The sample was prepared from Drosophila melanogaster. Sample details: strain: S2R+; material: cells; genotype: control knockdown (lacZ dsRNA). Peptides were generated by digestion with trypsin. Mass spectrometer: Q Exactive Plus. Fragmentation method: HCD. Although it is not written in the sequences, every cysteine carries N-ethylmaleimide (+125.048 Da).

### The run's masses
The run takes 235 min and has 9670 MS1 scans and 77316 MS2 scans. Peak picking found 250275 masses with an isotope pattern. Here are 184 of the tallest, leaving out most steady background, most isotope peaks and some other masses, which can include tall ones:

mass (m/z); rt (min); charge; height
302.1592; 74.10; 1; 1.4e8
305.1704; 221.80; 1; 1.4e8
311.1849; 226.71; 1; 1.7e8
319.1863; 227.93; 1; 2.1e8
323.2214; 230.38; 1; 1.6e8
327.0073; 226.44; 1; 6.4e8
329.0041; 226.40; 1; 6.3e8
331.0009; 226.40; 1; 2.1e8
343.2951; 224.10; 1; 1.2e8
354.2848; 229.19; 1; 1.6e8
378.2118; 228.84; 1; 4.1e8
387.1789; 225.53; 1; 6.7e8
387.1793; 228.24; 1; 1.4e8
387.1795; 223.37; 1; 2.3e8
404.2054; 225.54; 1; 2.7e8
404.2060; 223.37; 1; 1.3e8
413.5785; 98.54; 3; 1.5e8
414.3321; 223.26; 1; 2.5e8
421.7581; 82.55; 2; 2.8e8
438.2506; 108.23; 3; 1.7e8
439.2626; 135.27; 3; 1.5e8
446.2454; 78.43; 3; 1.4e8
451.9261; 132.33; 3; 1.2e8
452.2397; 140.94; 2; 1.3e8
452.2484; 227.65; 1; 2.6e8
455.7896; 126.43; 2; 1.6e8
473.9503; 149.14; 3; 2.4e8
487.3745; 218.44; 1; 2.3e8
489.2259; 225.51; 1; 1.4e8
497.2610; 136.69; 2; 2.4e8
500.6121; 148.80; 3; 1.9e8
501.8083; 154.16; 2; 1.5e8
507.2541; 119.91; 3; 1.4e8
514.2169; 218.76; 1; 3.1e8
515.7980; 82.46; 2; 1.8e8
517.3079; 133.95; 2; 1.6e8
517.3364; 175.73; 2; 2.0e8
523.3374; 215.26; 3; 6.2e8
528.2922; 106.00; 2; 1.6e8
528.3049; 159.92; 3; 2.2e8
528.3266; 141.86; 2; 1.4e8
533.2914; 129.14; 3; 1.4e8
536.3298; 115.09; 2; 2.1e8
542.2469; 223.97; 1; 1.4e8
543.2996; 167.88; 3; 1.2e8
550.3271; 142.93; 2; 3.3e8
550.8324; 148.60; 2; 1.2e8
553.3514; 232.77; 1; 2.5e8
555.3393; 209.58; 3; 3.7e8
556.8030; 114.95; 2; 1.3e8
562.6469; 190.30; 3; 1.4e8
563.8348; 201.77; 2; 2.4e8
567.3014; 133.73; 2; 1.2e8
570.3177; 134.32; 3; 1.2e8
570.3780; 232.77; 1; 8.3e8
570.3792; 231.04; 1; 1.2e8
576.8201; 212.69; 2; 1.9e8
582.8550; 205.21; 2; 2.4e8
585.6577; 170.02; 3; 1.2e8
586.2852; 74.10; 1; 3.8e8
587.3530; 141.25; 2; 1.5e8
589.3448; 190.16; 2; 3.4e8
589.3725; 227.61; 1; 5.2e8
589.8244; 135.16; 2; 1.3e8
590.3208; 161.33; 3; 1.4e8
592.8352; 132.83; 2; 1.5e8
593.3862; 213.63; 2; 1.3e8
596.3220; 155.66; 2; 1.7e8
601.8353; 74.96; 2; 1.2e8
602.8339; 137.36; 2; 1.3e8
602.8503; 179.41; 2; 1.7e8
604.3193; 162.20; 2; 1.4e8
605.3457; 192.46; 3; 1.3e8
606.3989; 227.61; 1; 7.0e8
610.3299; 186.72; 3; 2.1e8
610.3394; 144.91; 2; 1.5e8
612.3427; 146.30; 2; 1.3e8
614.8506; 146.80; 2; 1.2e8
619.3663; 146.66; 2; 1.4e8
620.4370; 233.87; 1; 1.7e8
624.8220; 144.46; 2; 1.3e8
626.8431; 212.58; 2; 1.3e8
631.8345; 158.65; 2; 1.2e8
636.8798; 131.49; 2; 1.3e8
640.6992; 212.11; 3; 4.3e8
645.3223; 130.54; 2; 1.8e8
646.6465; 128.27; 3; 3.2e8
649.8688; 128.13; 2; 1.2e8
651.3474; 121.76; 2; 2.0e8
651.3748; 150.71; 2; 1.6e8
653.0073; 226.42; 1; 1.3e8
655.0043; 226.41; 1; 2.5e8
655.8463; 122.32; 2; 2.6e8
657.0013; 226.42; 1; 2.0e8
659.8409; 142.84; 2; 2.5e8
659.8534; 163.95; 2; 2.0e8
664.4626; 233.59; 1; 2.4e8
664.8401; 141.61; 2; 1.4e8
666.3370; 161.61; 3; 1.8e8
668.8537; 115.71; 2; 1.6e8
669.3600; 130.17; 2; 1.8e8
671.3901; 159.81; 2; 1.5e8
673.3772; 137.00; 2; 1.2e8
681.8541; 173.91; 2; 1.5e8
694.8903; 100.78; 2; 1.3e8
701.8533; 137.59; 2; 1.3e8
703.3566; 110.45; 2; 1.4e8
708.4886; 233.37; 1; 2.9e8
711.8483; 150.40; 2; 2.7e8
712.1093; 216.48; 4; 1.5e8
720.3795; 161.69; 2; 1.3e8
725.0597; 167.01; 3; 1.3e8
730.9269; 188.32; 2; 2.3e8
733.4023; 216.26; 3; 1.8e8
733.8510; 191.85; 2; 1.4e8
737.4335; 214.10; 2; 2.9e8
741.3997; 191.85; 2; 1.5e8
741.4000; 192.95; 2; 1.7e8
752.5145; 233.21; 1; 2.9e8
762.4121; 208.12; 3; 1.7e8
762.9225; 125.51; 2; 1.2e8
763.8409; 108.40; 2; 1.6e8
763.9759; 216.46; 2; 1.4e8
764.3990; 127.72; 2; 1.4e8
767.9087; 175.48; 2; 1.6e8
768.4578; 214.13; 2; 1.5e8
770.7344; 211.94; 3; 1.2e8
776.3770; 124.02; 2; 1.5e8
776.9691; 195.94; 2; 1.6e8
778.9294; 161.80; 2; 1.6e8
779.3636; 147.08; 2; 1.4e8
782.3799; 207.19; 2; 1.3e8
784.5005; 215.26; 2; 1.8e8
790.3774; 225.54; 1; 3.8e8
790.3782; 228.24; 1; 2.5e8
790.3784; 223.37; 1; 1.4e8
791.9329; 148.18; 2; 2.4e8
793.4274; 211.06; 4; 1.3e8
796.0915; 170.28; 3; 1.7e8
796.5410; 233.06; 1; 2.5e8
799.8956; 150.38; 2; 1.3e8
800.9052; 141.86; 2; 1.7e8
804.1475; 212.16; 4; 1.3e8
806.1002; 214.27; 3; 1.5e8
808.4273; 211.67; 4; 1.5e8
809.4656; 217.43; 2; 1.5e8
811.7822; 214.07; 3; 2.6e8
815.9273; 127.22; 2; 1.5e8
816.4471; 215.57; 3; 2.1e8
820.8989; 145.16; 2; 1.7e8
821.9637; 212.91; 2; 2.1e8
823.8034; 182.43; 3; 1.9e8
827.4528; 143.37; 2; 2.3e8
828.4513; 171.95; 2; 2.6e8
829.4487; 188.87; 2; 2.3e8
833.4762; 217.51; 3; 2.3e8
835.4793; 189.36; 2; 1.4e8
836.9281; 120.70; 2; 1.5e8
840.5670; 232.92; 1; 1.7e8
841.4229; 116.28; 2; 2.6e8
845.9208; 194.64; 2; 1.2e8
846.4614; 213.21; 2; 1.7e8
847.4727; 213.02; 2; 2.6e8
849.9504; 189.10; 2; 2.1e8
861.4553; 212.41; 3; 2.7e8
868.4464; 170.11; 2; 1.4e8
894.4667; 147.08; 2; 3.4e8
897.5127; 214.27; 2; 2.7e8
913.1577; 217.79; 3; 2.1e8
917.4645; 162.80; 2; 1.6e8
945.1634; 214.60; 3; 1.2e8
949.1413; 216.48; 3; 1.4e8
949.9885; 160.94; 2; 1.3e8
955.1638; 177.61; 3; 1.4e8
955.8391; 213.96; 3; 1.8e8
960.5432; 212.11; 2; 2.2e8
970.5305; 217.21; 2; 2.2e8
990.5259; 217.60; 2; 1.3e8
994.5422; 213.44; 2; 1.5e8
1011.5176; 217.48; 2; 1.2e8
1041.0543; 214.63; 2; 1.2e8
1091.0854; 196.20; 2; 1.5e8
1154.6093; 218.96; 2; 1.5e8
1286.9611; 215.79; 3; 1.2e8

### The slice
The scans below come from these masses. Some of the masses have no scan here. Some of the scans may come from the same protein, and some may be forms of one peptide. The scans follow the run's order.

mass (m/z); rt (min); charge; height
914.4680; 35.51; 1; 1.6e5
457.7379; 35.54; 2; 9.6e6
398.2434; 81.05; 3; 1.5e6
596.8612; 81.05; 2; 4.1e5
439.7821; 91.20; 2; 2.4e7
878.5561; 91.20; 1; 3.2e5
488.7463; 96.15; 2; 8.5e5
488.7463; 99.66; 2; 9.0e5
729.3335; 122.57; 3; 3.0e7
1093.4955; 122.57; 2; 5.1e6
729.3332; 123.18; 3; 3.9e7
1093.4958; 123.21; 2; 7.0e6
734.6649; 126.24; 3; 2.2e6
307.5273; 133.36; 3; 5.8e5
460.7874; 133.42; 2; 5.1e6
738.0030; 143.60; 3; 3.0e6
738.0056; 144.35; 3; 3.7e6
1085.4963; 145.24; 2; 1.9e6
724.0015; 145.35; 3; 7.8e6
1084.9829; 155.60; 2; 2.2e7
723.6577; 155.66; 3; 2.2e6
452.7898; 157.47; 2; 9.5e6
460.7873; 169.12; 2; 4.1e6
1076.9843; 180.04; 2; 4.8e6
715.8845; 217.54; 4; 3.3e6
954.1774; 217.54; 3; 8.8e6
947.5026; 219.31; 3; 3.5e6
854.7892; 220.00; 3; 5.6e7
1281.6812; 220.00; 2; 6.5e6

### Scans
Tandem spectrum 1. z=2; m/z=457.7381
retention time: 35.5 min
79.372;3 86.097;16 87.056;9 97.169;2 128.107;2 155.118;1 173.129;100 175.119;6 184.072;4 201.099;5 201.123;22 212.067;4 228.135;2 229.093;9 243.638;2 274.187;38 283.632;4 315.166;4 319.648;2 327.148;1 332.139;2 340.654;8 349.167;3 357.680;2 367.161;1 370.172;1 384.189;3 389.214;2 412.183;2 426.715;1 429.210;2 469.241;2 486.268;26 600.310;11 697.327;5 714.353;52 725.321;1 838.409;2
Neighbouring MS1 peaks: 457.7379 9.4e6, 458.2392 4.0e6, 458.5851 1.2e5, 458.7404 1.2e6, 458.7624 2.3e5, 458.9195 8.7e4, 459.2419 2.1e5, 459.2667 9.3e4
Peak labels: 175.119 is y1 | 274.187 is y2 | 389.214 is y3 | 486.268 is y4 | 243.638 is y4²⁺ | 600.310 is y5 | 714.353 is y6 | 357.680 is y6²⁺ | 201.123 is b2 | 315.166 is b3 | 429.210 is b4 | 469.241 is y4-NH3 | 697.327 is y6-NH3 | 349.167 is y6-NH3²⁺ | 412.183 is b4-NH3 | 173.129 is a2 | 201.099 is int(NN-CO) | 228.135 is int(IN) | 229.093 is int(NN) | 86.097 is imm(L/I) | 87.056 is imm(N)
Proposed peptide: SINNPDVR - 99%
Source protein: ATP-citrate synthase (Acly, Q7KN85)

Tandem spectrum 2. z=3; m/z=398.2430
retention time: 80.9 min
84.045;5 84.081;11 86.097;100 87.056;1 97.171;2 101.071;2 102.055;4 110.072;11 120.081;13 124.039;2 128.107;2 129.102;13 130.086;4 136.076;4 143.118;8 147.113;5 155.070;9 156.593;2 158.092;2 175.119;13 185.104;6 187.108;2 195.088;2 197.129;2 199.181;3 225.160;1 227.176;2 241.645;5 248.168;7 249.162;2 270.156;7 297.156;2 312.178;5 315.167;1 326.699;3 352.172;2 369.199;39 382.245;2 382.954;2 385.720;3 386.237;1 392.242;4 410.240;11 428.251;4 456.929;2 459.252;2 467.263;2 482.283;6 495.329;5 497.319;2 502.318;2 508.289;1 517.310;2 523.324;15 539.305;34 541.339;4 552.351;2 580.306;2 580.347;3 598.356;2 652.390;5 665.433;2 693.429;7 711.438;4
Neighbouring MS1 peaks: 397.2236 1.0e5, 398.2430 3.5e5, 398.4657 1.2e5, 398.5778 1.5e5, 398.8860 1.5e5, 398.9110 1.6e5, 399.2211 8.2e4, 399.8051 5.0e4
Peak labels: 175.119 is y1 | 312.178 is y2 | 156.593 is y2²⁺ | 369.199 is y3 | 185.104 is y3²⁺ | 482.283 is y4 | 241.645 is y4²⁺ | 539.305 is y5 | 270.156 is y5²⁺ | 652.390 is y6 | 326.699 is y6²⁺ | 315.167 is b3 | 428.251 is b4 | 541.339 is b5 | 711.438 is b7 | 158.092 is y1-NH3 | 352.172 is y3-NH3 | 297.156 is b3-H2O | 410.240 is b4-H2O | 523.324 is b5-H2O | 693.429 is b7-H2O | 102.055 is a1 | 392.242 is parent-H2O³⁺ | 195.088 is int(GH) | 199.181 is int(LI-CO) | 227.176 is int(LI) | 84.045 is imm(E-H2O) | 84.081 is imm(K-NH3) | 86.097 is imm(L/I) | 110.072 is imm(H)
Proposed peptide: EGKLILGIGHR - 99%
Source protein: ATP-citrate synthase (Acly, Q7KN85)

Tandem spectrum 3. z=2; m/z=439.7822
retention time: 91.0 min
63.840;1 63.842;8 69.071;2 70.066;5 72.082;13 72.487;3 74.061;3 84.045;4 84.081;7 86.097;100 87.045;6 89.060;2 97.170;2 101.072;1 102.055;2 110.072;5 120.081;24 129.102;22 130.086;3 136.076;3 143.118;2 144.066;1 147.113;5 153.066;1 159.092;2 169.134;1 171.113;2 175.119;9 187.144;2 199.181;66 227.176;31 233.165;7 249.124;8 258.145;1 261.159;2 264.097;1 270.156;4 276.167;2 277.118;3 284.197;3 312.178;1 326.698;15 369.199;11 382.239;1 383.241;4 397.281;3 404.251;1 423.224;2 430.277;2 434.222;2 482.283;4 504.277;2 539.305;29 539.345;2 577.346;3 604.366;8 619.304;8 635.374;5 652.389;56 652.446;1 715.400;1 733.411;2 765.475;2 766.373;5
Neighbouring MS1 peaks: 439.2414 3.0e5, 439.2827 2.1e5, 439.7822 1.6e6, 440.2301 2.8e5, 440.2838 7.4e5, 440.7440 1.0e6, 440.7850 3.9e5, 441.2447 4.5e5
Compared with scan 2, this peptide measures about 314.16 Da lighter. Shared peaks include scan 2's y1, y2, y3, y4, y5, y5²⁺, y6 and y6²⁺. Moved by the same mass: scan 2's b5 to 227.176 (b2 here), b7 to 397.281 (b4 here).
Peak labels: 175.119 is y1 | 312.178 is y2 | 369.199 is y3 | 482.283 is y4 | 539.305 is y5 | 270.156 is y5²⁺ | 652.389 is y6 | 326.698 is y6²⁺ | 765.475 is y7 | 383.241 is y7²⁺ | 227.176 is b2 | 397.281 is b4 | 199.181 is a2 | 143.118 is int(LG-CO) | 171.113 is int(LG) | 284.197 is int(ILG) | 86.097 is imm(L/I) | 110.072 is imm(H)
Proposed peptide: LILGIGHR - 99%
Source protein: ATP-citrate synthase (Acly, Q7KN85)

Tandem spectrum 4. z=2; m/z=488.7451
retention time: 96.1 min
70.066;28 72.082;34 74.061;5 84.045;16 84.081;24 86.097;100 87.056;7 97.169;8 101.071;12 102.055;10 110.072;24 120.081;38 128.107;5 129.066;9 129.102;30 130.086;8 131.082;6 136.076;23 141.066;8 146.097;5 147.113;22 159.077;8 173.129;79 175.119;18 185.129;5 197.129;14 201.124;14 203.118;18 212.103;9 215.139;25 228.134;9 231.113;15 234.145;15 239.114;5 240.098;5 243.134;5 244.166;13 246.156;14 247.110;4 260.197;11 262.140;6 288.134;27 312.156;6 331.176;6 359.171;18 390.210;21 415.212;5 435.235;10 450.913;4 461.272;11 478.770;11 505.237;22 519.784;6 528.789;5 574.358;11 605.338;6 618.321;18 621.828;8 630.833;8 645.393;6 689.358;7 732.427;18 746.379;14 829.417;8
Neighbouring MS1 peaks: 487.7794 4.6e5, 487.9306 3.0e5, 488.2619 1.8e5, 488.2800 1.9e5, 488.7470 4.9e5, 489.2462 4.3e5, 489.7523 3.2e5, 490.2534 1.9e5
Peak labels: no ion series assigned
Proposed peptide: not identified

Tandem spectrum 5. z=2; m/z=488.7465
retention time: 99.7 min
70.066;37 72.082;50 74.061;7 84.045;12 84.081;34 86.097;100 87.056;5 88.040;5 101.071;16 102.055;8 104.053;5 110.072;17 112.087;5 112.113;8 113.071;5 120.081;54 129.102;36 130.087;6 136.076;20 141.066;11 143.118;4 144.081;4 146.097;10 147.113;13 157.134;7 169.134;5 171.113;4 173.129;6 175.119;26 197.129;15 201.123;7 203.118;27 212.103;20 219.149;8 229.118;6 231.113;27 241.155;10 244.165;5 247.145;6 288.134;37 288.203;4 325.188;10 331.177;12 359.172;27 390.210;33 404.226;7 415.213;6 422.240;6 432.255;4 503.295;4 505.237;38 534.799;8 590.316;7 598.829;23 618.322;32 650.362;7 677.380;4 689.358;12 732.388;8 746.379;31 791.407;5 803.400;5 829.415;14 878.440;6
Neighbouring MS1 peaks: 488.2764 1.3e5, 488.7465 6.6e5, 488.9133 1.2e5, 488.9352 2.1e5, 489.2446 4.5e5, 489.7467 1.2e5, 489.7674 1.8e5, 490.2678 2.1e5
Peak labels: 175.119 is y1 | 390.210 is y4 | 505.237 is y5 | 618.322 is y6 | 689.358 is y7 | 746.379 is y8 | 803.400 is y9 | 231.113 is b2 | 288.134 is b3 | 359.172 is b4 | 146.097 is a1 | 203.118 is a2 | 331.177 is a4 | 201.123 is int(LD-CO) | 229.118 is int(LD) | 86.097 is imm(L/I) | 88.040 is imm(D) | 112.087 is imm(R-NH3) | 120.081 is imm(F)
Proposed peptide: (+26)-FGGALDGSAR - 80%
Source protein: ATP-citrate synthase (Acly, Q7KN85), if the peptide is right

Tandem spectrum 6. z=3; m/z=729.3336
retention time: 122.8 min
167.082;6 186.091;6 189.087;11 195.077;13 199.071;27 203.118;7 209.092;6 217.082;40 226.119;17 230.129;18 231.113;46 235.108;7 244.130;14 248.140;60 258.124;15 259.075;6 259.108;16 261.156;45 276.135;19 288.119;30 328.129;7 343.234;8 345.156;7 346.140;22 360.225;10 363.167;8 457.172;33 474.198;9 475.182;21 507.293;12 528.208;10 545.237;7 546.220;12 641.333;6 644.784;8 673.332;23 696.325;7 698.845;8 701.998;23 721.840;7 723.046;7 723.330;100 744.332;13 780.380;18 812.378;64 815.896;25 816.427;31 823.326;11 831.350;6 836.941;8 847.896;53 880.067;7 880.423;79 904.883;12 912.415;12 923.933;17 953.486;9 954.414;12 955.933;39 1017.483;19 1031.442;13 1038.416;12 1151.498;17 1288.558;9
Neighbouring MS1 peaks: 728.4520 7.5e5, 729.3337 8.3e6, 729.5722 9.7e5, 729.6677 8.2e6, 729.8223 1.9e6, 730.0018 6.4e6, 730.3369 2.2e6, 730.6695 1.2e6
Peak labels: 261.156 is y2 | 360.225 is y3 | 507.293 is y4 | 880.423 is y7 | 1017.483 is y8 | 673.332 is y11²⁺ | 812.378 is y13²⁺ | 847.896 is y14²⁺ | 912.415 is y15²⁺ | 955.933 is y16²⁺ | 276.135 is b2 | 363.167 is b3 | 244.130 is y2-NH3 | 816.427 is y7-CH4SO | 953.486 is y8-CH4SO | 641.333 is y11-CH4SO²⁺ | 721.840 is y12-H2O²⁺ | 780.380 is y13-CH4SO²⁺ | 815.896 is y14-CH4SO²⁺ | 923.933 is y16-CH4SO²⁺ | 258.124 is b2-H2O | 259.108 is b2-NH3 | 345.156 is b3-H2O | 346.140 is b3-NH3 | 474.198 is b4-H2O | 475.182 is b4-NH3 | 545.237 is b5-H2O | 546.220 is b5-NH3 | 823.326 is b7-H2O | 1038.416 is b9-H2O | 1151.498 is b10-H2O | 1288.558 is b11-H2O | 644.784 is b11-H2O²⁺ | 831.350 is b14-H2O²⁺ | 904.883 is b15-H2O²⁺ | 954.414 is b16-H2O²⁺ | 248.140 is a2 | 723.330 is parent-H2O³⁺ | 189.087 is int(SE-CO) | 199.071 is int(SE-H2O) | 217.082 is int(SE) | 235.108 is int(FS) | 288.119 is int(SEA)
Proposed peptide: QFSEAYDTNLHPM(ox)EFVNK - 99%
Source protein: ATP-citrate synthase (Acly, Q7KN85)

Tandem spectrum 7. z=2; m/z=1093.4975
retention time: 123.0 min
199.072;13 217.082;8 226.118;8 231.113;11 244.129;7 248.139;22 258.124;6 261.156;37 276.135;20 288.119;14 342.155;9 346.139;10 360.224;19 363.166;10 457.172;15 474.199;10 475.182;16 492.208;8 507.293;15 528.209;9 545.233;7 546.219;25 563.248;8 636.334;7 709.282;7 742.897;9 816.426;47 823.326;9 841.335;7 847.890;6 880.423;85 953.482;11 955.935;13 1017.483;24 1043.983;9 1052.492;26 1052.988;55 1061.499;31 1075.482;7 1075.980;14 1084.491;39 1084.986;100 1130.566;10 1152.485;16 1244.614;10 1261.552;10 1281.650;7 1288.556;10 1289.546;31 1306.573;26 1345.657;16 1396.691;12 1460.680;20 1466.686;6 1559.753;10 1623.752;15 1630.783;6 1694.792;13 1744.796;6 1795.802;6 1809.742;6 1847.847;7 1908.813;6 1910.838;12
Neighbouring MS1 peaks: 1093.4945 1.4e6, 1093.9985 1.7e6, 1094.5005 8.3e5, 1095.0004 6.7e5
The same neutral mass as scan 6, at another charge and at about the same time. Recurring here: that scan's b3, y2, y3, y4, y7, y8, y14²⁺ and y16²⁺.
Peak labels: 261.156 is y2 | 360.224 is y3 | 507.293 is y4 | 636.334 is y5 | 880.423 is y7 | 1017.483 is y8 | 1130.566 is y9 | 1244.614 is y10 | 1345.657 is y11 | 1460.680 is y12 | 1623.752 is y13 | 1694.792 is y14 | 847.890 is y14²⁺ | 1910.838 is y16 | 955.935 is y16²⁺ | 276.135 is b2 | 363.166 is b3 | 492.208 is b4 | 563.248 is b5 | 841.335 is b7 | 1306.573 is b11 | 244.129 is y2-NH3 | 816.426 is y7-CH4SO | 953.482 is y8-CH4SO | 1396.691 is y12-CH4SO | 1559.753 is y13-CH4SO | 1630.783 is y14-CH4SO | 258.124 is b2-H2O | 346.139 is b3-NH3 | 474.199 is b4-H2O | 475.182 is b4-NH3 | 545.233 is b5-H2O | 546.219 is b5-NH3 | 709.282 is b6-NH3 | 823.326 is b7-H2O | 1152.485 is b10-NH3 | 1288.556 is b11-H2O | 1289.546 is b11-NH3 | 1809.742 is b15-NH3 | 1908.813 is b16-NH3 | 248.139 is a2 | 1061.499 is parent-CH4SO²⁺ | 1084.491 is parent-H2O²⁺ | 1084.986 is parent-NH3²⁺ | 199.072 is int(SE-H2O) | 217.082 is int(SE) | 288.119 is int(SEA)
Proposed peptide: QFSEAYDTNLHPM(ox)EFVNK - 99%
Source protein: ATP-citrate synthase (Acly, Q7KN85)

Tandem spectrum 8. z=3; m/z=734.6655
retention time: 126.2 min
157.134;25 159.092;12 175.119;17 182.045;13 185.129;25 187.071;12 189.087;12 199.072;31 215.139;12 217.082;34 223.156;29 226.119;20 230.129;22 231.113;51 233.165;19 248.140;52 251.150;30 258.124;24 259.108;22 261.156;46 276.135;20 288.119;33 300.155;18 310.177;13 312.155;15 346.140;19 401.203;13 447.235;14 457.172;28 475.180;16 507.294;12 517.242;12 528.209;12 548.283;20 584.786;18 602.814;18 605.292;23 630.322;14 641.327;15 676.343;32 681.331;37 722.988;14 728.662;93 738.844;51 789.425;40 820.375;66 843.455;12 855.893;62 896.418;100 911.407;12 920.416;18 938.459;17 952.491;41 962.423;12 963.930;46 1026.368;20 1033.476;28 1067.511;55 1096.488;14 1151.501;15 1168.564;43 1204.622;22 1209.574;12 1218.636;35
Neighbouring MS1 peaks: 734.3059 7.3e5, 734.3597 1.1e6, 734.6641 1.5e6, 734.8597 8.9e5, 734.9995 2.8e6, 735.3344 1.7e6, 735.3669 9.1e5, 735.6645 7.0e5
Compared with scan 7, the neutral mass is about 15.99 Da heavier. Recurring here: that scan's b2, y2 and y4. Shifted by that mass, divided by the ion's charge: that scan's y7 to 896.418, y8 to 1033.476, y14²⁺ to 855.893, y16²⁺ to 963.930.
Peak labels: 261.156 is y2 | 507.294 is y4 | 896.418 is y7 | 1033.476 is y8 | 517.242 is y8²⁺ | 681.331 is y11²⁺ | 738.844 is y12²⁺ | 820.375 is y13²⁺ | 855.893 is y14²⁺ | 920.416 is y15²⁺ | 963.930 is y16²⁺ | 276.135 is b2 | 911.407 is y15-H2O²⁺ | 258.124 is b2-H2O | 259.108 is b2-NH3 | 346.140 is b3-NH3 | 475.180 is b4-NH3 | 1151.501 is b10-H2O | 962.423 is b16-H2O²⁺ | 248.140 is a2 | 728.662 is parent-H2O³⁺ | 189.087 is int(SE-CO) | 199.072 is int(SE-H2O) | 217.082 is int(SE) | 223.156 is int(LH-CO) | 251.150 is int(LH) | 288.119 is int(SEA)
Proposed peptide: QFSEAYDTNLHP(ox)M(ox)EFVNK - 70%
Source protein: ATP-citrate synthase (Acly, Q7KN85), if the peptide is right

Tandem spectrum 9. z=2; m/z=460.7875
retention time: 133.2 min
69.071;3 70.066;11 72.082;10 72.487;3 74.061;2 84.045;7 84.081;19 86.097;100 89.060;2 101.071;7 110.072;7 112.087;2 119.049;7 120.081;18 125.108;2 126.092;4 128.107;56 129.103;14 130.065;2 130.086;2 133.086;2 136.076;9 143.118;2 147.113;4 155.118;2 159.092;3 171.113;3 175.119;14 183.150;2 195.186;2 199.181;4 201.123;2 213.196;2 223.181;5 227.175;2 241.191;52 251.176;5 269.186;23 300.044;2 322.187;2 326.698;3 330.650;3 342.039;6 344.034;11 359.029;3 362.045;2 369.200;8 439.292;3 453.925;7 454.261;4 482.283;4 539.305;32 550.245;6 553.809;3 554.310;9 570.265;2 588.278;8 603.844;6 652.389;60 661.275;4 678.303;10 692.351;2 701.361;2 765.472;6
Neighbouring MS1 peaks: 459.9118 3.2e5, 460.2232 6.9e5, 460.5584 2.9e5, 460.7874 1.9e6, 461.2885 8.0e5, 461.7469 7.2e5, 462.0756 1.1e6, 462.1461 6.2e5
Compared with scan 3, this peptide measures about 42.01 Da heavier. The peaks in common include that scan's y1, y3, y4, y5, y6, y6²⁺ and y7. Shifted by that mass: that scan's b2 to 269.186, b4 to 439.292.
Peak labels: 175.119 is y1 | 369.200 is y3 | 482.283 is y4 | 539.305 is y5 | 652.389 is y6 | 326.698 is y6²⁺ | 765.472 is y7 | 269.186 is b2 | 439.292 is b4 | 251.176 is b2-H2O | 128.107 is a1 | 241.191 is a2 | 143.118 is int(LG-CO) | 171.113 is int(LG) | 199.181 is int(IL-CO) | 227.175 is int(IL) | 86.097 is imm(L/I) | 110.072 is imm(H) | 112.087 is imm(R-NH3)
Proposed peptide: (ac)-LILGIGHR - 85%
Source protein: ATP-citrate synthase (Acly, Q7KN85)

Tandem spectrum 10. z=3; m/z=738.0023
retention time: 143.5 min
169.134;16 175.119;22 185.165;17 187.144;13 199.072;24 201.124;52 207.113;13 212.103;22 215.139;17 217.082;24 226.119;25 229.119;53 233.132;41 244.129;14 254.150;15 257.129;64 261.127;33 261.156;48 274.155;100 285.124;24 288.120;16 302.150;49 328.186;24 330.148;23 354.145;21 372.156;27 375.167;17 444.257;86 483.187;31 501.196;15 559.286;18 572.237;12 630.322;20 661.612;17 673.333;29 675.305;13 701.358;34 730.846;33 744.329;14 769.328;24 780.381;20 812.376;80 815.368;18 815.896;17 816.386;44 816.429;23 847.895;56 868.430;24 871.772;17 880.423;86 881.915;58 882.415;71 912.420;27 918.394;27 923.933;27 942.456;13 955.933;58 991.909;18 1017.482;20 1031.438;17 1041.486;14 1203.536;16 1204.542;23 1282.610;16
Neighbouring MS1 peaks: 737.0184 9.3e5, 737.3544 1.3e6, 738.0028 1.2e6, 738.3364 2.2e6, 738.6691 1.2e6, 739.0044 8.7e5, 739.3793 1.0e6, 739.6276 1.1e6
Against scan 7, this peptide measures about 26.00 Da heavier. Shared peaks include that scan's y2, y7, y8, y14²⁺ and y16²⁺.
Peak labels: 261.156 is y2 | 254.150 is y4²⁺ | 880.423 is y7 | 1017.482 is y8 | 673.333 is y11²⁺ | 730.846 is y12²⁺ | 812.376 is y13²⁺ | 847.895 is y14²⁺ | 912.420 is y15²⁺ | 955.933 is y16²⁺ | 302.150 is b2 | 244.129 is y2-NH3 | 816.429 is y7-CH4SO | 780.381 is y13-CH4SO²⁺ | 815.896 is y14-CH4SO²⁺ | 923.933 is y16-CH4SO²⁺ | 285.124 is b2-NH3 | 372.156 is b3-NH3 | 501.196 is b4-NH3 | 572.237 is b5-NH3 | 274.155 is a2 | 288.120 is int(SEA)
Proposed peptide: (+26)-QFSEAYDTNLHPM(ox)EFVNK - 55%
Source protein: ATP-citrate synthase (Acly, Q7KN85), if the peptide is right

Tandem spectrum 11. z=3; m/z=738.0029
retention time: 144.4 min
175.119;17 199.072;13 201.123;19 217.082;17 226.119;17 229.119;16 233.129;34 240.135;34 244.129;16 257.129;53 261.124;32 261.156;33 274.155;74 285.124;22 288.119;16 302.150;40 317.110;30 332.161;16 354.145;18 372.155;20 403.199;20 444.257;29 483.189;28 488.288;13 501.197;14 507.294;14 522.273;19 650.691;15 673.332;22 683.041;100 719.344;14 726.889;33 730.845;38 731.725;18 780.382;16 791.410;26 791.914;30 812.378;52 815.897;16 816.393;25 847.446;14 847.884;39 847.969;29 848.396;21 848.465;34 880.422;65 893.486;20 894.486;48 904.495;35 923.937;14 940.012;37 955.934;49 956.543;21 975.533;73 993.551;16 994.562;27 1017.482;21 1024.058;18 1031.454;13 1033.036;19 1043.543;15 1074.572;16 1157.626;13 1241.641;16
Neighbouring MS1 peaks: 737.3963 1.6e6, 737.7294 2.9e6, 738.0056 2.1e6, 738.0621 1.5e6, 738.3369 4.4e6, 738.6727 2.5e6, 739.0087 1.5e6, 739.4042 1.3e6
Relative to scan 7, the neutral mass is about 26.01 Da heavier. The peaks in common include that scan's y2, y4, y7, y8 and y16²⁺. Shifted by that mass: scan 7's b2 to 302.150.
Peak labels: 261.156 is y2 | 507.294 is y4 | 880.422 is y7 | 1017.482 is y8 | 673.332 is y11²⁺ | 730.845 is y12²⁺ | 812.378 is y13²⁺ | 955.934 is y16²⁺ | 302.150 is b2 | 244.129 is y2-NH3 | 780.382 is y13-CH4SO²⁺ | 923.937 is y16-CH4SO²⁺ | 285.124 is b2-NH3 | 372.155 is b3-NH3 | 501.197 is b4-NH3 | 274.155 is a2 | 288.119 is int(SEA)
Proposed peptide: (+26)-QFSEAYDTNLHPM(ox)EFVNK - 70%
Source protein: ATP-citrate synthase (Acly, Q7KN85), if the peptide is right

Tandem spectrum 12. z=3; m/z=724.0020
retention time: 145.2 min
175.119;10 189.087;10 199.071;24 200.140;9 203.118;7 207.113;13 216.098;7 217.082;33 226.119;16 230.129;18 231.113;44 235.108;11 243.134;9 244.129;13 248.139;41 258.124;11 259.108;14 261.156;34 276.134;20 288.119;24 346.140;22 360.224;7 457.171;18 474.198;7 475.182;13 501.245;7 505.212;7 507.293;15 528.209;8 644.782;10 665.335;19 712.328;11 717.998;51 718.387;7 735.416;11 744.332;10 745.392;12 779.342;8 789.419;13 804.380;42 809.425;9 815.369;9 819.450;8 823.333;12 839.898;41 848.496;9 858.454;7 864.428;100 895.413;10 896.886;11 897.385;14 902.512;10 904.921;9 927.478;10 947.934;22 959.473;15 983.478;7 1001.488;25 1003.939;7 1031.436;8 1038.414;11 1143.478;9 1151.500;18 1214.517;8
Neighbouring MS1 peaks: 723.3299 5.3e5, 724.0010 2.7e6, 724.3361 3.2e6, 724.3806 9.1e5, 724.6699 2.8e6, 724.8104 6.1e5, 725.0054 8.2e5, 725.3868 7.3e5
Against scan 6, this peptide measures about 15.99 Da lighter. Recurring here: that scan's b2, y2, y3 and y4. Shifted by that mass, divided by the ion's charge: scan 6's y7 to 864.428, y8 to 1001.488, y11²⁺ to 665.335, y13²⁺ to 804.380, y14²⁺ to 839.898.
Peak labels: 261.156 is y2 | 360.224 is y3 | 507.293 is y4 | 864.428 is y7 | 1001.488 is y8 | 501.245 is y8²⁺ | 665.335 is y11²⁺ | 804.380 is y13²⁺ | 839.898 is y14²⁺ | 947.934 is y16²⁺ | 276.134 is b2 | 244.129 is y2-NH3 | 983.478 is y8-H2O | 895.413 is y15-H2O²⁺ | 258.124 is b2-H2O | 259.108 is b2-NH3 | 346.140 is b3-NH3 | 474.198 is b4-H2O | 475.182 is b4-NH3 | 823.333 is b7-H2O | 1038.414 is b9-H2O | 1151.500 is b10-H2O | 644.782 is b11-H2O²⁺ | 896.886 is b15-H2O²⁺ | 897.385 is b15-NH3²⁺ | 1003.939 is b17-NH3²⁺ | 248.139 is a2 | 717.998 is parent-H2O³⁺ | 189.087 is int(SE-CO) | 199.071 is int(SE-H2O) | 207.113 is int(FS-CO) | 216.098 is int(TN) | 217.082 is int(SE) | 235.108 is int(FS) | 288.119 is int(SEA) | 505.212 is int(PMEF)
Proposed peptide: QFSEAYDTNLHPMEFVNK - 99%
Source protein: ATP-citrate synthase (Acly, Q7KN85)

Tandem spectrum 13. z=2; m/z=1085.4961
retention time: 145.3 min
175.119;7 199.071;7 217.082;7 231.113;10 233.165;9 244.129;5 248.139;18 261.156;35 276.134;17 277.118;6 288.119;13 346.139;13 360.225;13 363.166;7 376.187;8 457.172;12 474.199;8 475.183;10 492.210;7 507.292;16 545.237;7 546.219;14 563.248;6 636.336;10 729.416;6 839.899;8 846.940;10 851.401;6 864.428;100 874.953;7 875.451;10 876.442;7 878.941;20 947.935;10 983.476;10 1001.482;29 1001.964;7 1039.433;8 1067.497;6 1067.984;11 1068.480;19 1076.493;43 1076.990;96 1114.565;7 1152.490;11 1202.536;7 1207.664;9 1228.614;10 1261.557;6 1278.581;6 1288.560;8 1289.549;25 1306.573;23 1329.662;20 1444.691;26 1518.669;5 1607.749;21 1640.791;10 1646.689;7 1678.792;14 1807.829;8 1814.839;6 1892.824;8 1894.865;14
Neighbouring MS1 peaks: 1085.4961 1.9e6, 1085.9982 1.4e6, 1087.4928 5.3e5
Same neutral mass as scan 12, at another charge and at about the same time. Shared peaks include scan 12's b2, y2, y3, y4, y7, y8, y14²⁺ and y16²⁺.
Peak labels: 261.156 is y2 | 360.225 is y3 | 507.292 is y4 | 636.336 is y5 | 864.428 is y7 | 1001.482 is y8 | 1114.565 is y9 | 1228.614 is y10 | 1329.662 is y11 | 1444.691 is y12 | 1607.749 is y13 | 1678.792 is y14 | 839.899 is y14²⁺ | 1807.829 is y15 | 1894.865 is y16 | 947.935 is y16²⁺ | 276.134 is b2 | 363.166 is b3 | 492.210 is b4 | 563.248 is b5 | 1306.573 is b11 | 244.129 is y2-NH3 | 983.476 is y8-H2O | 346.139 is b3-NH3 | 474.199 is b4-H2O | 475.183 is b4-NH3 | 545.237 is b5-H2O | 546.219 is b5-NH3 | 1152.490 is b10-NH3 | 1288.560 is b11-H2O | 1289.549 is b11-NH3 | 1646.689 is b14-NH3 | 1892.824 is b16-NH3 | 248.139 is a2 | 1278.581 is a11 | 1076.493 is parent-H2O²⁺ | 1076.990 is parent-NH3²⁺ | 199.071 is int(SE-H2O) | 217.082 is int(SE) | 277.118 is int(EF) | 288.119 is int(SEA) | 376.187 is int(EFV)
Proposed peptide: QFSEAYDTNLHPMEFVNK - 99%
Source protein: ATP-citrate synthase (Acly, Q7KN85)

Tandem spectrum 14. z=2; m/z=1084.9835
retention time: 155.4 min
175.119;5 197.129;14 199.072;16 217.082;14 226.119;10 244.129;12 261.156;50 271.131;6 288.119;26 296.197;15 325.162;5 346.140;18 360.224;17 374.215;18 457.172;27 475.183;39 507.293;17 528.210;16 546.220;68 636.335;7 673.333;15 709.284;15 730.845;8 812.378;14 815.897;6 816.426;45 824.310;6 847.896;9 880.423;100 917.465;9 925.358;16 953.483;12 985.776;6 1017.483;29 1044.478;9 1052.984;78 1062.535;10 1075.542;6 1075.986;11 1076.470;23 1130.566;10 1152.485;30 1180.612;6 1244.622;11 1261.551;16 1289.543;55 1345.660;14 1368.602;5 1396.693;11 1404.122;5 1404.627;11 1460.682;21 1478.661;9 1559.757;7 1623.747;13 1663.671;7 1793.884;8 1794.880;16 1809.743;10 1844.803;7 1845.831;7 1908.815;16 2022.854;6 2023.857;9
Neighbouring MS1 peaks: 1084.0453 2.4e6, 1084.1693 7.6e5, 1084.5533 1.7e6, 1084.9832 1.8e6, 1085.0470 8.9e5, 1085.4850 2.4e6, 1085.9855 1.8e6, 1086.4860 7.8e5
Compared with scan 6, the neutral mass is about 17.03 Da lighter. Recurring here: that scan's y2, y3, y4, y7, y8, y11²⁺, y13²⁺ and y14²⁺. Moved by the same mass: scan 6's b3 to 346.140.
Peak labels: 261.156 is y2 | 360.224 is y3 | 507.293 is y4 | 636.335 is y5 | 880.423 is y7 | 1017.483 is y8 | 1130.566 is y9 | 1345.660 is y11 | 673.333 is y11²⁺ | 1460.682 is y12 | 730.845 is y12²⁺ | 1623.747 is y13 | 812.378 is y13²⁺ | 847.896 is y14²⁺ | 346.140 is b3 | 475.183 is b4 | 546.220 is b5 | 709.284 is b6 | 824.310 is b7 | 925.358 is b8 | 1152.485 is b10 | 1289.543 is b11 | 1809.743 is b15 | 1908.815 is b16 | 2022.854 is b17 | 244.129 is y2-NH3 | 816.426 is y7-CH4SO | 953.483 is y8-CH4SO | 1180.612 is y10-CH4SO | 1396.693 is y12-CH4SO | 1559.757 is y13-CH4SO | 815.897 is y14-CH4SO²⁺ | 457.172 is b4-H2O | 528.210 is b5-H2O | 1844.803 is b16-CH4SO | 1261.551 is a11 | 1052.984 is parent-CH4SO²⁺ | 1075.986 is parent-H2O²⁺ | 1076.470 is parent-NH3²⁺ | 199.072 is int(SE-H2O) | 217.082 is int(SE) | 288.119 is int(SEA) | 2023.857 is b17+i
Proposed peptide: (pyro)-QFSEAYDTNLHPM(ox)EFVNK - 99%
Source protein: ATP-citrate synthase (Acly, Q7KN85)

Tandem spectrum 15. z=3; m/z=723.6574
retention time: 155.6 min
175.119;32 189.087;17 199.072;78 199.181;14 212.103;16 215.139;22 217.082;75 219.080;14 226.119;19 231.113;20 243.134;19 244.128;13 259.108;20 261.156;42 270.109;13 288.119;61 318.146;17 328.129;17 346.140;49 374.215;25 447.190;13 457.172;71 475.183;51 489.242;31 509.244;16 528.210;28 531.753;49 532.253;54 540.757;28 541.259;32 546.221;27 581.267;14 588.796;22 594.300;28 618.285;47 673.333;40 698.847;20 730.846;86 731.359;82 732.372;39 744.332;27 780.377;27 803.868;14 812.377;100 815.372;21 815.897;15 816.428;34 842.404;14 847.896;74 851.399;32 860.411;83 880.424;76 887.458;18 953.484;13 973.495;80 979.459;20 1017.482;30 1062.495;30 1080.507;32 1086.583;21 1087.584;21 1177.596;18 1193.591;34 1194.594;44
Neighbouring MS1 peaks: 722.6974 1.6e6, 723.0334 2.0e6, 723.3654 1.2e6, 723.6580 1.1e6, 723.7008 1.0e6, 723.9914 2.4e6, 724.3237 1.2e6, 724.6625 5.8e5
The same neutral mass as scan 14, at another charge and at about the same time. Recurring here: scan 14's b5, y2, y7, y8, y11²⁺, y12²⁺, y13²⁺ and y14²⁺.
Peak labels: 261.156 is y2 | 880.424 is y7 | 1017.482 is y8 | 509.244 is y8²⁺ | 673.333 is y11²⁺ | 730.846 is y12²⁺ | 812.377 is y13²⁺ | 847.896 is y14²⁺ | 259.108 is b2 | 346.140 is b3 | 475.183 is b4 | 546.221 is b5 | 244.128 is y2-NH3 | 816.428 is y7-CH4SO | 953.484 is y8-CH4SO | 698.847 is y12-CH4SO²⁺ | 780.377 is y13-CH4SO²⁺ | 803.868 is y13-NH3²⁺ | 815.897 is y14-CH4SO²⁺ | 328.129 is b3-H2O | 457.172 is b4-H2O | 528.210 is b5-H2O | 231.113 is a2 | 318.146 is a3 | 447.190 is a4 | 270.109 is int(SEA-H2O) | 288.119 is int(SEA)
Proposed peptide: (pyro)-QFSEAYDTNLHPM(ox)EFVNK - 99%
Source protein: ATP-citrate synthase (Acly, Q7KN85)

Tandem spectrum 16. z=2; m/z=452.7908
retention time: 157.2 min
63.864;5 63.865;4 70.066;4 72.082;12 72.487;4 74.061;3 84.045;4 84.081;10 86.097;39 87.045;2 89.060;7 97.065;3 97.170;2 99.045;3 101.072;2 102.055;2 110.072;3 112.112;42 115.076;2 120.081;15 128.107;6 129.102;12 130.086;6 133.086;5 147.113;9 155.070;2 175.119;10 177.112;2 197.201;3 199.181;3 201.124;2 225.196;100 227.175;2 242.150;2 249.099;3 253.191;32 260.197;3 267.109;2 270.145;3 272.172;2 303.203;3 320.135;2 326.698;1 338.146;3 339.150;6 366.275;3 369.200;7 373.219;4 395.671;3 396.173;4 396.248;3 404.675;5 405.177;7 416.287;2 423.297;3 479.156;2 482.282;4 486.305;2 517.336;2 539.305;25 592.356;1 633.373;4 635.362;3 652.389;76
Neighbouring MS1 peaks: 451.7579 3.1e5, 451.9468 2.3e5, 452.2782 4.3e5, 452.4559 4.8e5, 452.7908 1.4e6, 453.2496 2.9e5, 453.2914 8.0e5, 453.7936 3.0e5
Peak labels: 175.119 is y1 | 369.200 is y3 | 482.282 is y4 | 539.305 is y5 | 652.389 is y6 | 326.698 is y6²⁺ | 253.191 is b2 | 366.275 is b3 | 423.297 is b4 | 635.362 is y6-NH3 | 112.112 is a1 | 225.196 is a2 | 199.181 is int(IL-CO) | 227.175 is int(IL) | 86.097 is imm(L/I) | 110.072 is imm(H)
Proposed peptide: (+26)-LILGIGHR - 50%
Source protein: ATP-citrate synthase (Acly, Q7KN85), if the peptide is right

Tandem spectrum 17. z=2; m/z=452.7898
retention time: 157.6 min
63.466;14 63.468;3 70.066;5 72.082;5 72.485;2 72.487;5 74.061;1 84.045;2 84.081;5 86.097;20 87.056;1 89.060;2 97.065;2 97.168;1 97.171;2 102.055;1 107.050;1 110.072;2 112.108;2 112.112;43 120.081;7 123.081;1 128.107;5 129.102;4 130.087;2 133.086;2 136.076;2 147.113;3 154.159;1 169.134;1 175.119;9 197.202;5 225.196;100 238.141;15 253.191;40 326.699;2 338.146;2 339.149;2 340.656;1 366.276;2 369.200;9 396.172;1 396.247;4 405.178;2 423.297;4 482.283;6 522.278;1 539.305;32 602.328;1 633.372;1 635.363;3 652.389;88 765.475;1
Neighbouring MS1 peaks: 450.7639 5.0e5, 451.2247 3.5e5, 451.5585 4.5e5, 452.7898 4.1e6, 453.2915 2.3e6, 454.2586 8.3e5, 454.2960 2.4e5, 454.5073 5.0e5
Relative to scan 3, this peptide measures about 26.02 Da heavier. Shared peaks include scan 3's y1, y3, y4, y5, y6, y6²⁺ and y7. Moved by the same mass: that scan's b2 to 253.191, b4 to 423.297.
Peak labels: 175.119 is y1 | 369.200 is y3 | 482.283 is y4 | 539.305 is y5 | 652.389 is y6 | 326.699 is y6²⁺ | 765.475 is y7 | 253.191 is b2 | 366.276 is b3 | 423.297 is b4 | 522.278 is y5-NH3 | 635.363 is y6-NH3 | 112.112 is a1 | 225.196 is a2 | 86.097 is imm(L/I) | 110.072 is imm(H)
Proposed peptide: (+26)-LILGIGHR - 80%
Source protein: ATP-citrate synthase (Acly, Q7KN85), if the peptide is right

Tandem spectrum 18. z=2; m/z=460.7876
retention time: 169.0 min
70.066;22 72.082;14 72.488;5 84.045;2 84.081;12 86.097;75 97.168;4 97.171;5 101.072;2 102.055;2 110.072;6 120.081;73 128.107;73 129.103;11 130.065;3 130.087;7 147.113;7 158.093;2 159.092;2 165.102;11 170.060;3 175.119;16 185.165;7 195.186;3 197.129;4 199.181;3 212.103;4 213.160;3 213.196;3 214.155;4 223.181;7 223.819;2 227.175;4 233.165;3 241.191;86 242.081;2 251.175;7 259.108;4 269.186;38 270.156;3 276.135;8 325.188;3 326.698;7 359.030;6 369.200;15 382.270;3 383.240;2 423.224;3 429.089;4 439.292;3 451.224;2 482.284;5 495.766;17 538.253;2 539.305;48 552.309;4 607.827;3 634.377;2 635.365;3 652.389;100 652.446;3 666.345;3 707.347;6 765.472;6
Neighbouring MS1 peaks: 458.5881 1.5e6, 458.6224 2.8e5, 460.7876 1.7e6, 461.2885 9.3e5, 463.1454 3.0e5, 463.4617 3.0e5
Same precursor as scan 9, but 36 min later. The peaks in common include that scan's b4, y1, y3, y4, y5, y6, y6²⁺ and y7.
Peak labels: 175.119 is y1 | 369.200 is y3 | 482.284 is y4 | 539.305 is y5 | 270.156 is y5²⁺ | 652.389 is y6 | 326.698 is y6²⁺ | 765.472 is y7 | 383.240 is y7²⁺ | 269.186 is b2 | 382.270 is b3 | 439.292 is b4 | 158.093 is y1-NH3 | 635.365 is y6-NH3 | 251.175 is b2-H2O | 128.107 is a1 | 241.191 is a2 | 199.181 is int(IL-CO) | 227.175 is int(IL) | 86.097 is imm(L/I) | 110.072 is imm(H)
Proposed peptide: (ac)-LILGIGHR - 80%
Source protein: ATP-citrate synthase (Acly, Q7KN85), if the peptide is right

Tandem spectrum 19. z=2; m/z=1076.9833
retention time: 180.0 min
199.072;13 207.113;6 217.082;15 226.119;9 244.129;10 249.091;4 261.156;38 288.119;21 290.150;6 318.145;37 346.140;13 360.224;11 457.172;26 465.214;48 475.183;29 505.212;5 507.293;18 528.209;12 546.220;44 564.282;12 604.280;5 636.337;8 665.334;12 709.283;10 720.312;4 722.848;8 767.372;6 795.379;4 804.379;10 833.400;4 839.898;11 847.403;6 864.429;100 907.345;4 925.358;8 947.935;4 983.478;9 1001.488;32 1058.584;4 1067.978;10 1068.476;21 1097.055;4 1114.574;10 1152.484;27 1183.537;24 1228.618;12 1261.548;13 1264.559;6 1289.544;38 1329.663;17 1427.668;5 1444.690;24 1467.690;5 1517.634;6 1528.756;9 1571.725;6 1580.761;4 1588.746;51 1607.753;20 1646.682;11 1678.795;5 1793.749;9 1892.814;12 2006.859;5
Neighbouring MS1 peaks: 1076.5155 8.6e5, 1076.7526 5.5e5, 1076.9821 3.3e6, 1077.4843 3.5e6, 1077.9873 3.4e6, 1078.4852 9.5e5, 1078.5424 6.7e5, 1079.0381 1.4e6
Against scan 15, the neutral mass is about 16.00 Da lighter. Recurring here: scan 15's b3, b4, b5 and y2. Shifted by that mass, divided by the ion's charge: scan 15's y7 to 864.429, y8 to 1001.488, y11²⁺ to 665.334, y12²⁺ to 722.848, y13²⁺ to 804.379.
Peak labels: 261.156 is y2 | 360.224 is y3 | 507.293 is y4 | 636.337 is y5 | 767.372 is y6 | 864.429 is y7 | 1001.488 is y8 | 1114.574 is y9 | 1228.618 is y10 | 1329.663 is y11 | 665.334 is y11²⁺ | 1444.690 is y12 | 722.848 is y12²⁺ | 1607.753 is y13 | 804.379 is y13²⁺ | 1678.795 is y14 | 839.898 is y14²⁺ | 947.935 is y16²⁺ | 346.140 is b3 | 475.183 is b4 | 546.220 is b5 | 709.283 is b6 | 925.358 is b8 | 1152.484 is b10 | 1289.544 is b11 | 1517.634 is b13 | 1646.682 is b14 | 1793.749 is b15 | 1892.814 is b16 | 2006.859 is b17 | 244.129 is y2-NH3 | 847.403 is y7-NH3 | 983.478 is y8-H2O | 1427.668 is y12-NH3 | 795.379 is y13-H2O²⁺ | 457.172 is b4-H2O | 528.209 is b5-H2O | 907.345 is b8-H2O | 318.145 is a3 | 1261.548 is a11 | 1067.978 is parent-H2O²⁺ | 1068.476 is parent-NH3²⁺ | 199.072 is int(SE-H2O) | 217.082 is int(SE) | 288.119 is int(SEA) | 505.212 is int(PMEF) | 604.280 is int(PMEFV)
Proposed peptide: (pyro)-QFSEAYDTNLHPMEFVNK - 99%
Source protein: ATP-citrate synthase (Acly, Q7KN85)

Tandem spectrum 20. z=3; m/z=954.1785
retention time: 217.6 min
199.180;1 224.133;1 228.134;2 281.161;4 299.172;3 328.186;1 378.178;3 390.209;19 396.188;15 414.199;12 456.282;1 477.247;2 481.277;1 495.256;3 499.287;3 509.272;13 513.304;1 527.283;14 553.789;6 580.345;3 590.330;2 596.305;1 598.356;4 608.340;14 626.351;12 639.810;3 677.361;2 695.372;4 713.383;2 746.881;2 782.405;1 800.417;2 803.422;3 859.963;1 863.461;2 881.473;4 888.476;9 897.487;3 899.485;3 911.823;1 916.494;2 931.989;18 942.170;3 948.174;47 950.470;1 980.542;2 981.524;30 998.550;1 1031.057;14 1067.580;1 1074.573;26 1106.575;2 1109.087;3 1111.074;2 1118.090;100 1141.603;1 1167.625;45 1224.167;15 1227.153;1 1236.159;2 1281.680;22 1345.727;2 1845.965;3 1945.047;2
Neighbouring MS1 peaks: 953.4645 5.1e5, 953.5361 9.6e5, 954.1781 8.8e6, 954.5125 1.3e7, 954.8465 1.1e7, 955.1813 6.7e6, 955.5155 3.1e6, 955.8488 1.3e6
Peak labels: 390.209 is y4 | 950.470 is y10 | 1106.575 is y11 | 553.789 is y11²⁺ | 639.810 is y13²⁺ | 746.881 is y15²⁺ | 803.422 is y16²⁺ | 859.963 is y17²⁺ | 888.476 is y18²⁺ | 931.989 is y19²⁺ | 981.524 is y20²⁺ | 1031.057 is y21²⁺ | 1074.573 is y22²⁺ | 1118.090 is y23²⁺ | 1167.625 is y24²⁺ | 1224.167 is y25²⁺ | 1281.680 is y26²⁺ | 1345.727 is y27²⁺ | 897.487 is y27³⁺ | 916.494 is y28³⁺ | 299.172 is b3 | 414.199 is b4 | 527.283 is b5 | 626.351 is b6 | 713.383 is b7 | 800.417 is b8 | 899.485 is b9 | 998.550 is b10 | 1236.159 is b25²⁺ | 1109.087 is y23-H2O²⁺ | 281.161 is b3-H2O | 396.188 is b4-H2O | 509.272 is b5-H2O | 608.340 is b6-H2O | 695.372 is b7-H2O | 782.405 is b8-H2O | 881.473 is b9-H2O | 980.542 is b10-H2O | 1067.580 is b11-H2O | 1227.153 is b25-H2O²⁺ | 499.287 is a5 | 598.356 is a6 | 948.174 is parent-H2O³⁺ | 328.186 is int(DLV) | 456.282 is int(KDLV)
Proposed peptide: (ac)-AGKDLVSSVVSGLLTIGDRFGGALDGSAR - 85%
Source protein: ATP-citrate synthase (Acly, Q7KN85)

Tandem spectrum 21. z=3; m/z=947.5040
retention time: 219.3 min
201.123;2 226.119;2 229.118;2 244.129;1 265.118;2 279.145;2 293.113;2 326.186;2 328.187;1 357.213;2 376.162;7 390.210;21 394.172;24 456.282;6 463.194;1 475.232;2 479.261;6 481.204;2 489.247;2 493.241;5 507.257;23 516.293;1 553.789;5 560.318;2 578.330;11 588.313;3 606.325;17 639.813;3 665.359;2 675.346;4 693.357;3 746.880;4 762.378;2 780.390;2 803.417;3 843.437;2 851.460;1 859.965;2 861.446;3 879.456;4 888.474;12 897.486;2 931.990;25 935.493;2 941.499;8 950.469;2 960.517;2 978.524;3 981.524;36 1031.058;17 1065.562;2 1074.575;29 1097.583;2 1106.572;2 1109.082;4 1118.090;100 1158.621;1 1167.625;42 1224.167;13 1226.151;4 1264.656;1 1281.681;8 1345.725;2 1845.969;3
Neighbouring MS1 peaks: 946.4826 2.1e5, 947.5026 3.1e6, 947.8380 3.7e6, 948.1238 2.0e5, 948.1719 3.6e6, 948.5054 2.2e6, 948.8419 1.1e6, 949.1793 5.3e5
Peak labels: no ion series assigned
Proposed peptide: unassigned

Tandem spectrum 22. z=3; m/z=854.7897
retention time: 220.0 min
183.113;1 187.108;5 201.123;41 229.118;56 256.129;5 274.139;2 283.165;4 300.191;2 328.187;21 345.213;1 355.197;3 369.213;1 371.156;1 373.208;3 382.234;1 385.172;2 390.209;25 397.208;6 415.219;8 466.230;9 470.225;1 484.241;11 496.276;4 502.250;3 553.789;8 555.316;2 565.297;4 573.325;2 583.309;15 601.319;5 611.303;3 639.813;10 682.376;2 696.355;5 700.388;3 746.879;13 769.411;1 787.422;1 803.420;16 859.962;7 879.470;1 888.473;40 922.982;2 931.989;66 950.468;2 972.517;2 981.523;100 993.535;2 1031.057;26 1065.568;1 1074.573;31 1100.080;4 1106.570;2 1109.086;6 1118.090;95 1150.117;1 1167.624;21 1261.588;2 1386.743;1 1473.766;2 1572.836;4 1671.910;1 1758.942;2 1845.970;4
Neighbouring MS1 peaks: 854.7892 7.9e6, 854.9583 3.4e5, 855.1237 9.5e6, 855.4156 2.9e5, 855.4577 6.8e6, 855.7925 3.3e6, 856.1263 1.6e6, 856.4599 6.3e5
Relative to scan 20, the neutral mass is about 298.17 Da lighter. The peaks in common include that scan's y17²⁺, y18²⁺, y19²⁺, y20²⁺, y21²⁺, y22²⁺, y23²⁺ and y24²⁺. Moved by the same mass: scan 20's b5 to 229.118 (b2 here), b6 to 328.187 (b3 here), b7 to 415.219 (b4 here), b8 to 502.250 (b5 here), b9 to 601.319 (b6 here).
Peak labels: 390.209 is y4 | 950.468 is y10 | 1106.570 is y11 | 553.789 is y11²⁺ | 611.303 is y12²⁺ | 639.813 is y13²⁺ | 696.355 is y14²⁺ | 746.879 is y15²⁺ | 803.420 is y16²⁺ | 859.962 is y17²⁺ | 888.473 is y18²⁺ | 931.989 is y19²⁺ | 981.523 is y20²⁺ | 1031.057 is y21²⁺ | 1074.573 is y22²⁺ | 1118.090 is y23²⁺ | 1167.624 is y24²⁺ | 229.118 is b2 | 328.187 is b3 | 415.219 is b4 | 502.250 is b5 | 601.319 is b6 | 700.388 is b7 | 787.422 is b8 | 1261.588 is y13-NH3 | 879.470 is y18-H2O²⁺ | 922.982 is y19-H2O²⁺ | 972.517 is y20-H2O²⁺ | 1065.568 is y22-H2O²⁺ | 1109.086 is y23-H2O²⁺ | 397.208 is b4-H2O | 484.241 is b5-H2O | 583.309 is b6-H2O | 682.376 is b7-H2O | 769.411 is b8-H2O | 201.123 is a2 | 300.191 is a3 | 573.325 is a6 | 187.108 is int(VS) | 256.129 is int(VSS-H2O) | 274.139 is int(VSS) | 373.208 is int(VSSV)
Proposed peptide: DLVSSVVSGLLTIGDRFGGALDGSAR - 99%
Source protein: ATP-citrate synthase (Acly, Q7KN85)

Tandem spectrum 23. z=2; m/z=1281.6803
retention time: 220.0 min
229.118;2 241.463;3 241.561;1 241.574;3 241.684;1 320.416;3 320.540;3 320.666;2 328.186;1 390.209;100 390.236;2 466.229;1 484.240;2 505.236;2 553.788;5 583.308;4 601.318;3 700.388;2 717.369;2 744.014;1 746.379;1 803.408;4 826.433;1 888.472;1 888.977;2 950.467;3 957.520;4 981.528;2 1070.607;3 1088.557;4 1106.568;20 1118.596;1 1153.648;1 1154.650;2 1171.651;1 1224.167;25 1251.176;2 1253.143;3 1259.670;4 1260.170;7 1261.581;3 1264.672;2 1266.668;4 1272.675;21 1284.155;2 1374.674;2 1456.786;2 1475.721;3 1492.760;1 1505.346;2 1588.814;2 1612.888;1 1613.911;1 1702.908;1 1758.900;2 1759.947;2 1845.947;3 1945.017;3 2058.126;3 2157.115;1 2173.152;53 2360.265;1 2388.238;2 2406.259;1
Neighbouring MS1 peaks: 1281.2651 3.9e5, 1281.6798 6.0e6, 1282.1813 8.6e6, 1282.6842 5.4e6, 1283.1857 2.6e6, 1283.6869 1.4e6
The same neutral mass as scan 22, in a different charge state and at about the same time. Shared peaks include scan 22's b3, b6, b7, y4, y10, y11, y18²⁺ and y20²⁺.
Peak labels: 390.209 is y4 | 505.236 is y5 | 746.379 is y8 | 950.467 is y10 | 1106.568 is y11 | 1492.760 is y15 | 888.472 is y18²⁺ | 981.528 is y20²⁺ | 1224.167 is y25²⁺ | 229.118 is b2 | 328.186 is b3 | 601.318 is b6 | 700.388 is b7 | 957.520 is b10 | 1070.607 is b11 | 1171.651 is b12 | 1456.786 is b15 | 1612.888 is b16 | 1759.947 is b17 | 2058.126 is b21 | 2173.152 is b22 | 2388.238 is b25 | 1088.557 is y11-H2O | 1261.581 is y13-NH3 | 1374.674 is y14-NH3 | 1475.721 is y15-NH3 | 1588.814 is y16-NH3 | 1758.900 is y18-NH3 | 1845.947 is y19-NH3 | 484.240 is b5-H2O | 583.308 is b6-H2O | 826.433 is b9-H2O | 1153.648 is b12-H2O | 1272.675 is parent-H2O²⁺ | 888.977 is y18²⁺+i | 1154.650 is b12-H2O+i
Proposed peptide: DLVSSVVSGLLTIGDRFGGALDGSAR - 99%
Source protein: ATP-citrate synthase (Acly, Q7KN85)

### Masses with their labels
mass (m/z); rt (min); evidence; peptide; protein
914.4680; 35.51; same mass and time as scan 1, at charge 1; SINNPDVR; Acly
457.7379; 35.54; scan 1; SINNPDVR; Acly
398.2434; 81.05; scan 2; EGKLILGIGHR; Acly
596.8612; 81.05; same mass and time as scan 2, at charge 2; EGKLILGIGHR; Acly
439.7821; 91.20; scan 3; LILGIGHR; Acly
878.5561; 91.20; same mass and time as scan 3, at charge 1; LILGIGHR; Acly
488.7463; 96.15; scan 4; unlabelled; -
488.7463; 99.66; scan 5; (+26)-FGGALDGSAR (uncertain); Acly, if the peptide is right
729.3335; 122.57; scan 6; QFSEAYDTNLHPM(ox)EFVNK; Acly
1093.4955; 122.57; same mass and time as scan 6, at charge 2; QFSEAYDTNLHPM(ox)EFVNK; Acly
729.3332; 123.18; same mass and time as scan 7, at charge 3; QFSEAYDTNLHPM(ox)EFVNK; Acly
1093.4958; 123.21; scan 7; QFSEAYDTNLHPM(ox)EFVNK; Acly
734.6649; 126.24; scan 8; QFSEAYDTNLHP(ox)M(ox)EFVNK (uncertain); Acly, if the peptide is right
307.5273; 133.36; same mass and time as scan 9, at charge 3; (ac)-LILGIGHR; Acly
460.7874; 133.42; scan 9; (ac)-LILGIGHR; Acly
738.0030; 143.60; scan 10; (+26)-QFSEAYDTNLHPM(ox)EFVNK (uncertain); Acly, if the peptide is right
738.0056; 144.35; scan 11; (+26)-QFSEAYDTNLHPM(ox)EFVNK (uncertain); Acly, if the peptide is right
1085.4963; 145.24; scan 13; QFSEAYDTNLHPMEFVNK; Acly
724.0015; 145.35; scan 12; QFSEAYDTNLHPMEFVNK; Acly
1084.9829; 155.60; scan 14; (pyro)-QFSEAYDTNLHPM(ox)EFVNK; Acly
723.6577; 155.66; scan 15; (pyro)-QFSEAYDTNLHPM(ox)EFVNK; Acly
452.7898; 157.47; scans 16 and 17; (+26)-LILGIGHR (uncertain); Acly, if the peptide is right
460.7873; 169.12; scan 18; (ac)-LILGIGHR (uncertain); Acly, if the peptide is right
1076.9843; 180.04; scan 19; (pyro)-QFSEAYDTNLHPMEFVNK; Acly
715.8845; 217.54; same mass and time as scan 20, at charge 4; (ac)-AGKDLVSSVVSGLLTIGDRFGGALDGSAR; Acly
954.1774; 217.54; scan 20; (ac)-AGKDLVSSVVSGLLTIGDRFGGALDGSAR; Acly
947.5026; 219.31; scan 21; unlabelled; -
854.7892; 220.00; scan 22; DLVSSVVSGLLTIGDRFGGALDGSAR; Acly
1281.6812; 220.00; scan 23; DLVSSVVSGLLTIGDRFGGALDGSAR; Acly

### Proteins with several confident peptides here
- Scans 1, 2, 3, 6, 7, 9, 12, 13, 14, 15, 19, 20, 22 and 23: 6 peptides of ATP-citrate synthase (Acly, Q7KN85). These scans cover residues 928-974, 978-988 and 991-998 of its 1112 residues. Scans 5, 8, 10, 11, 16, 17 and 18 may belong here too.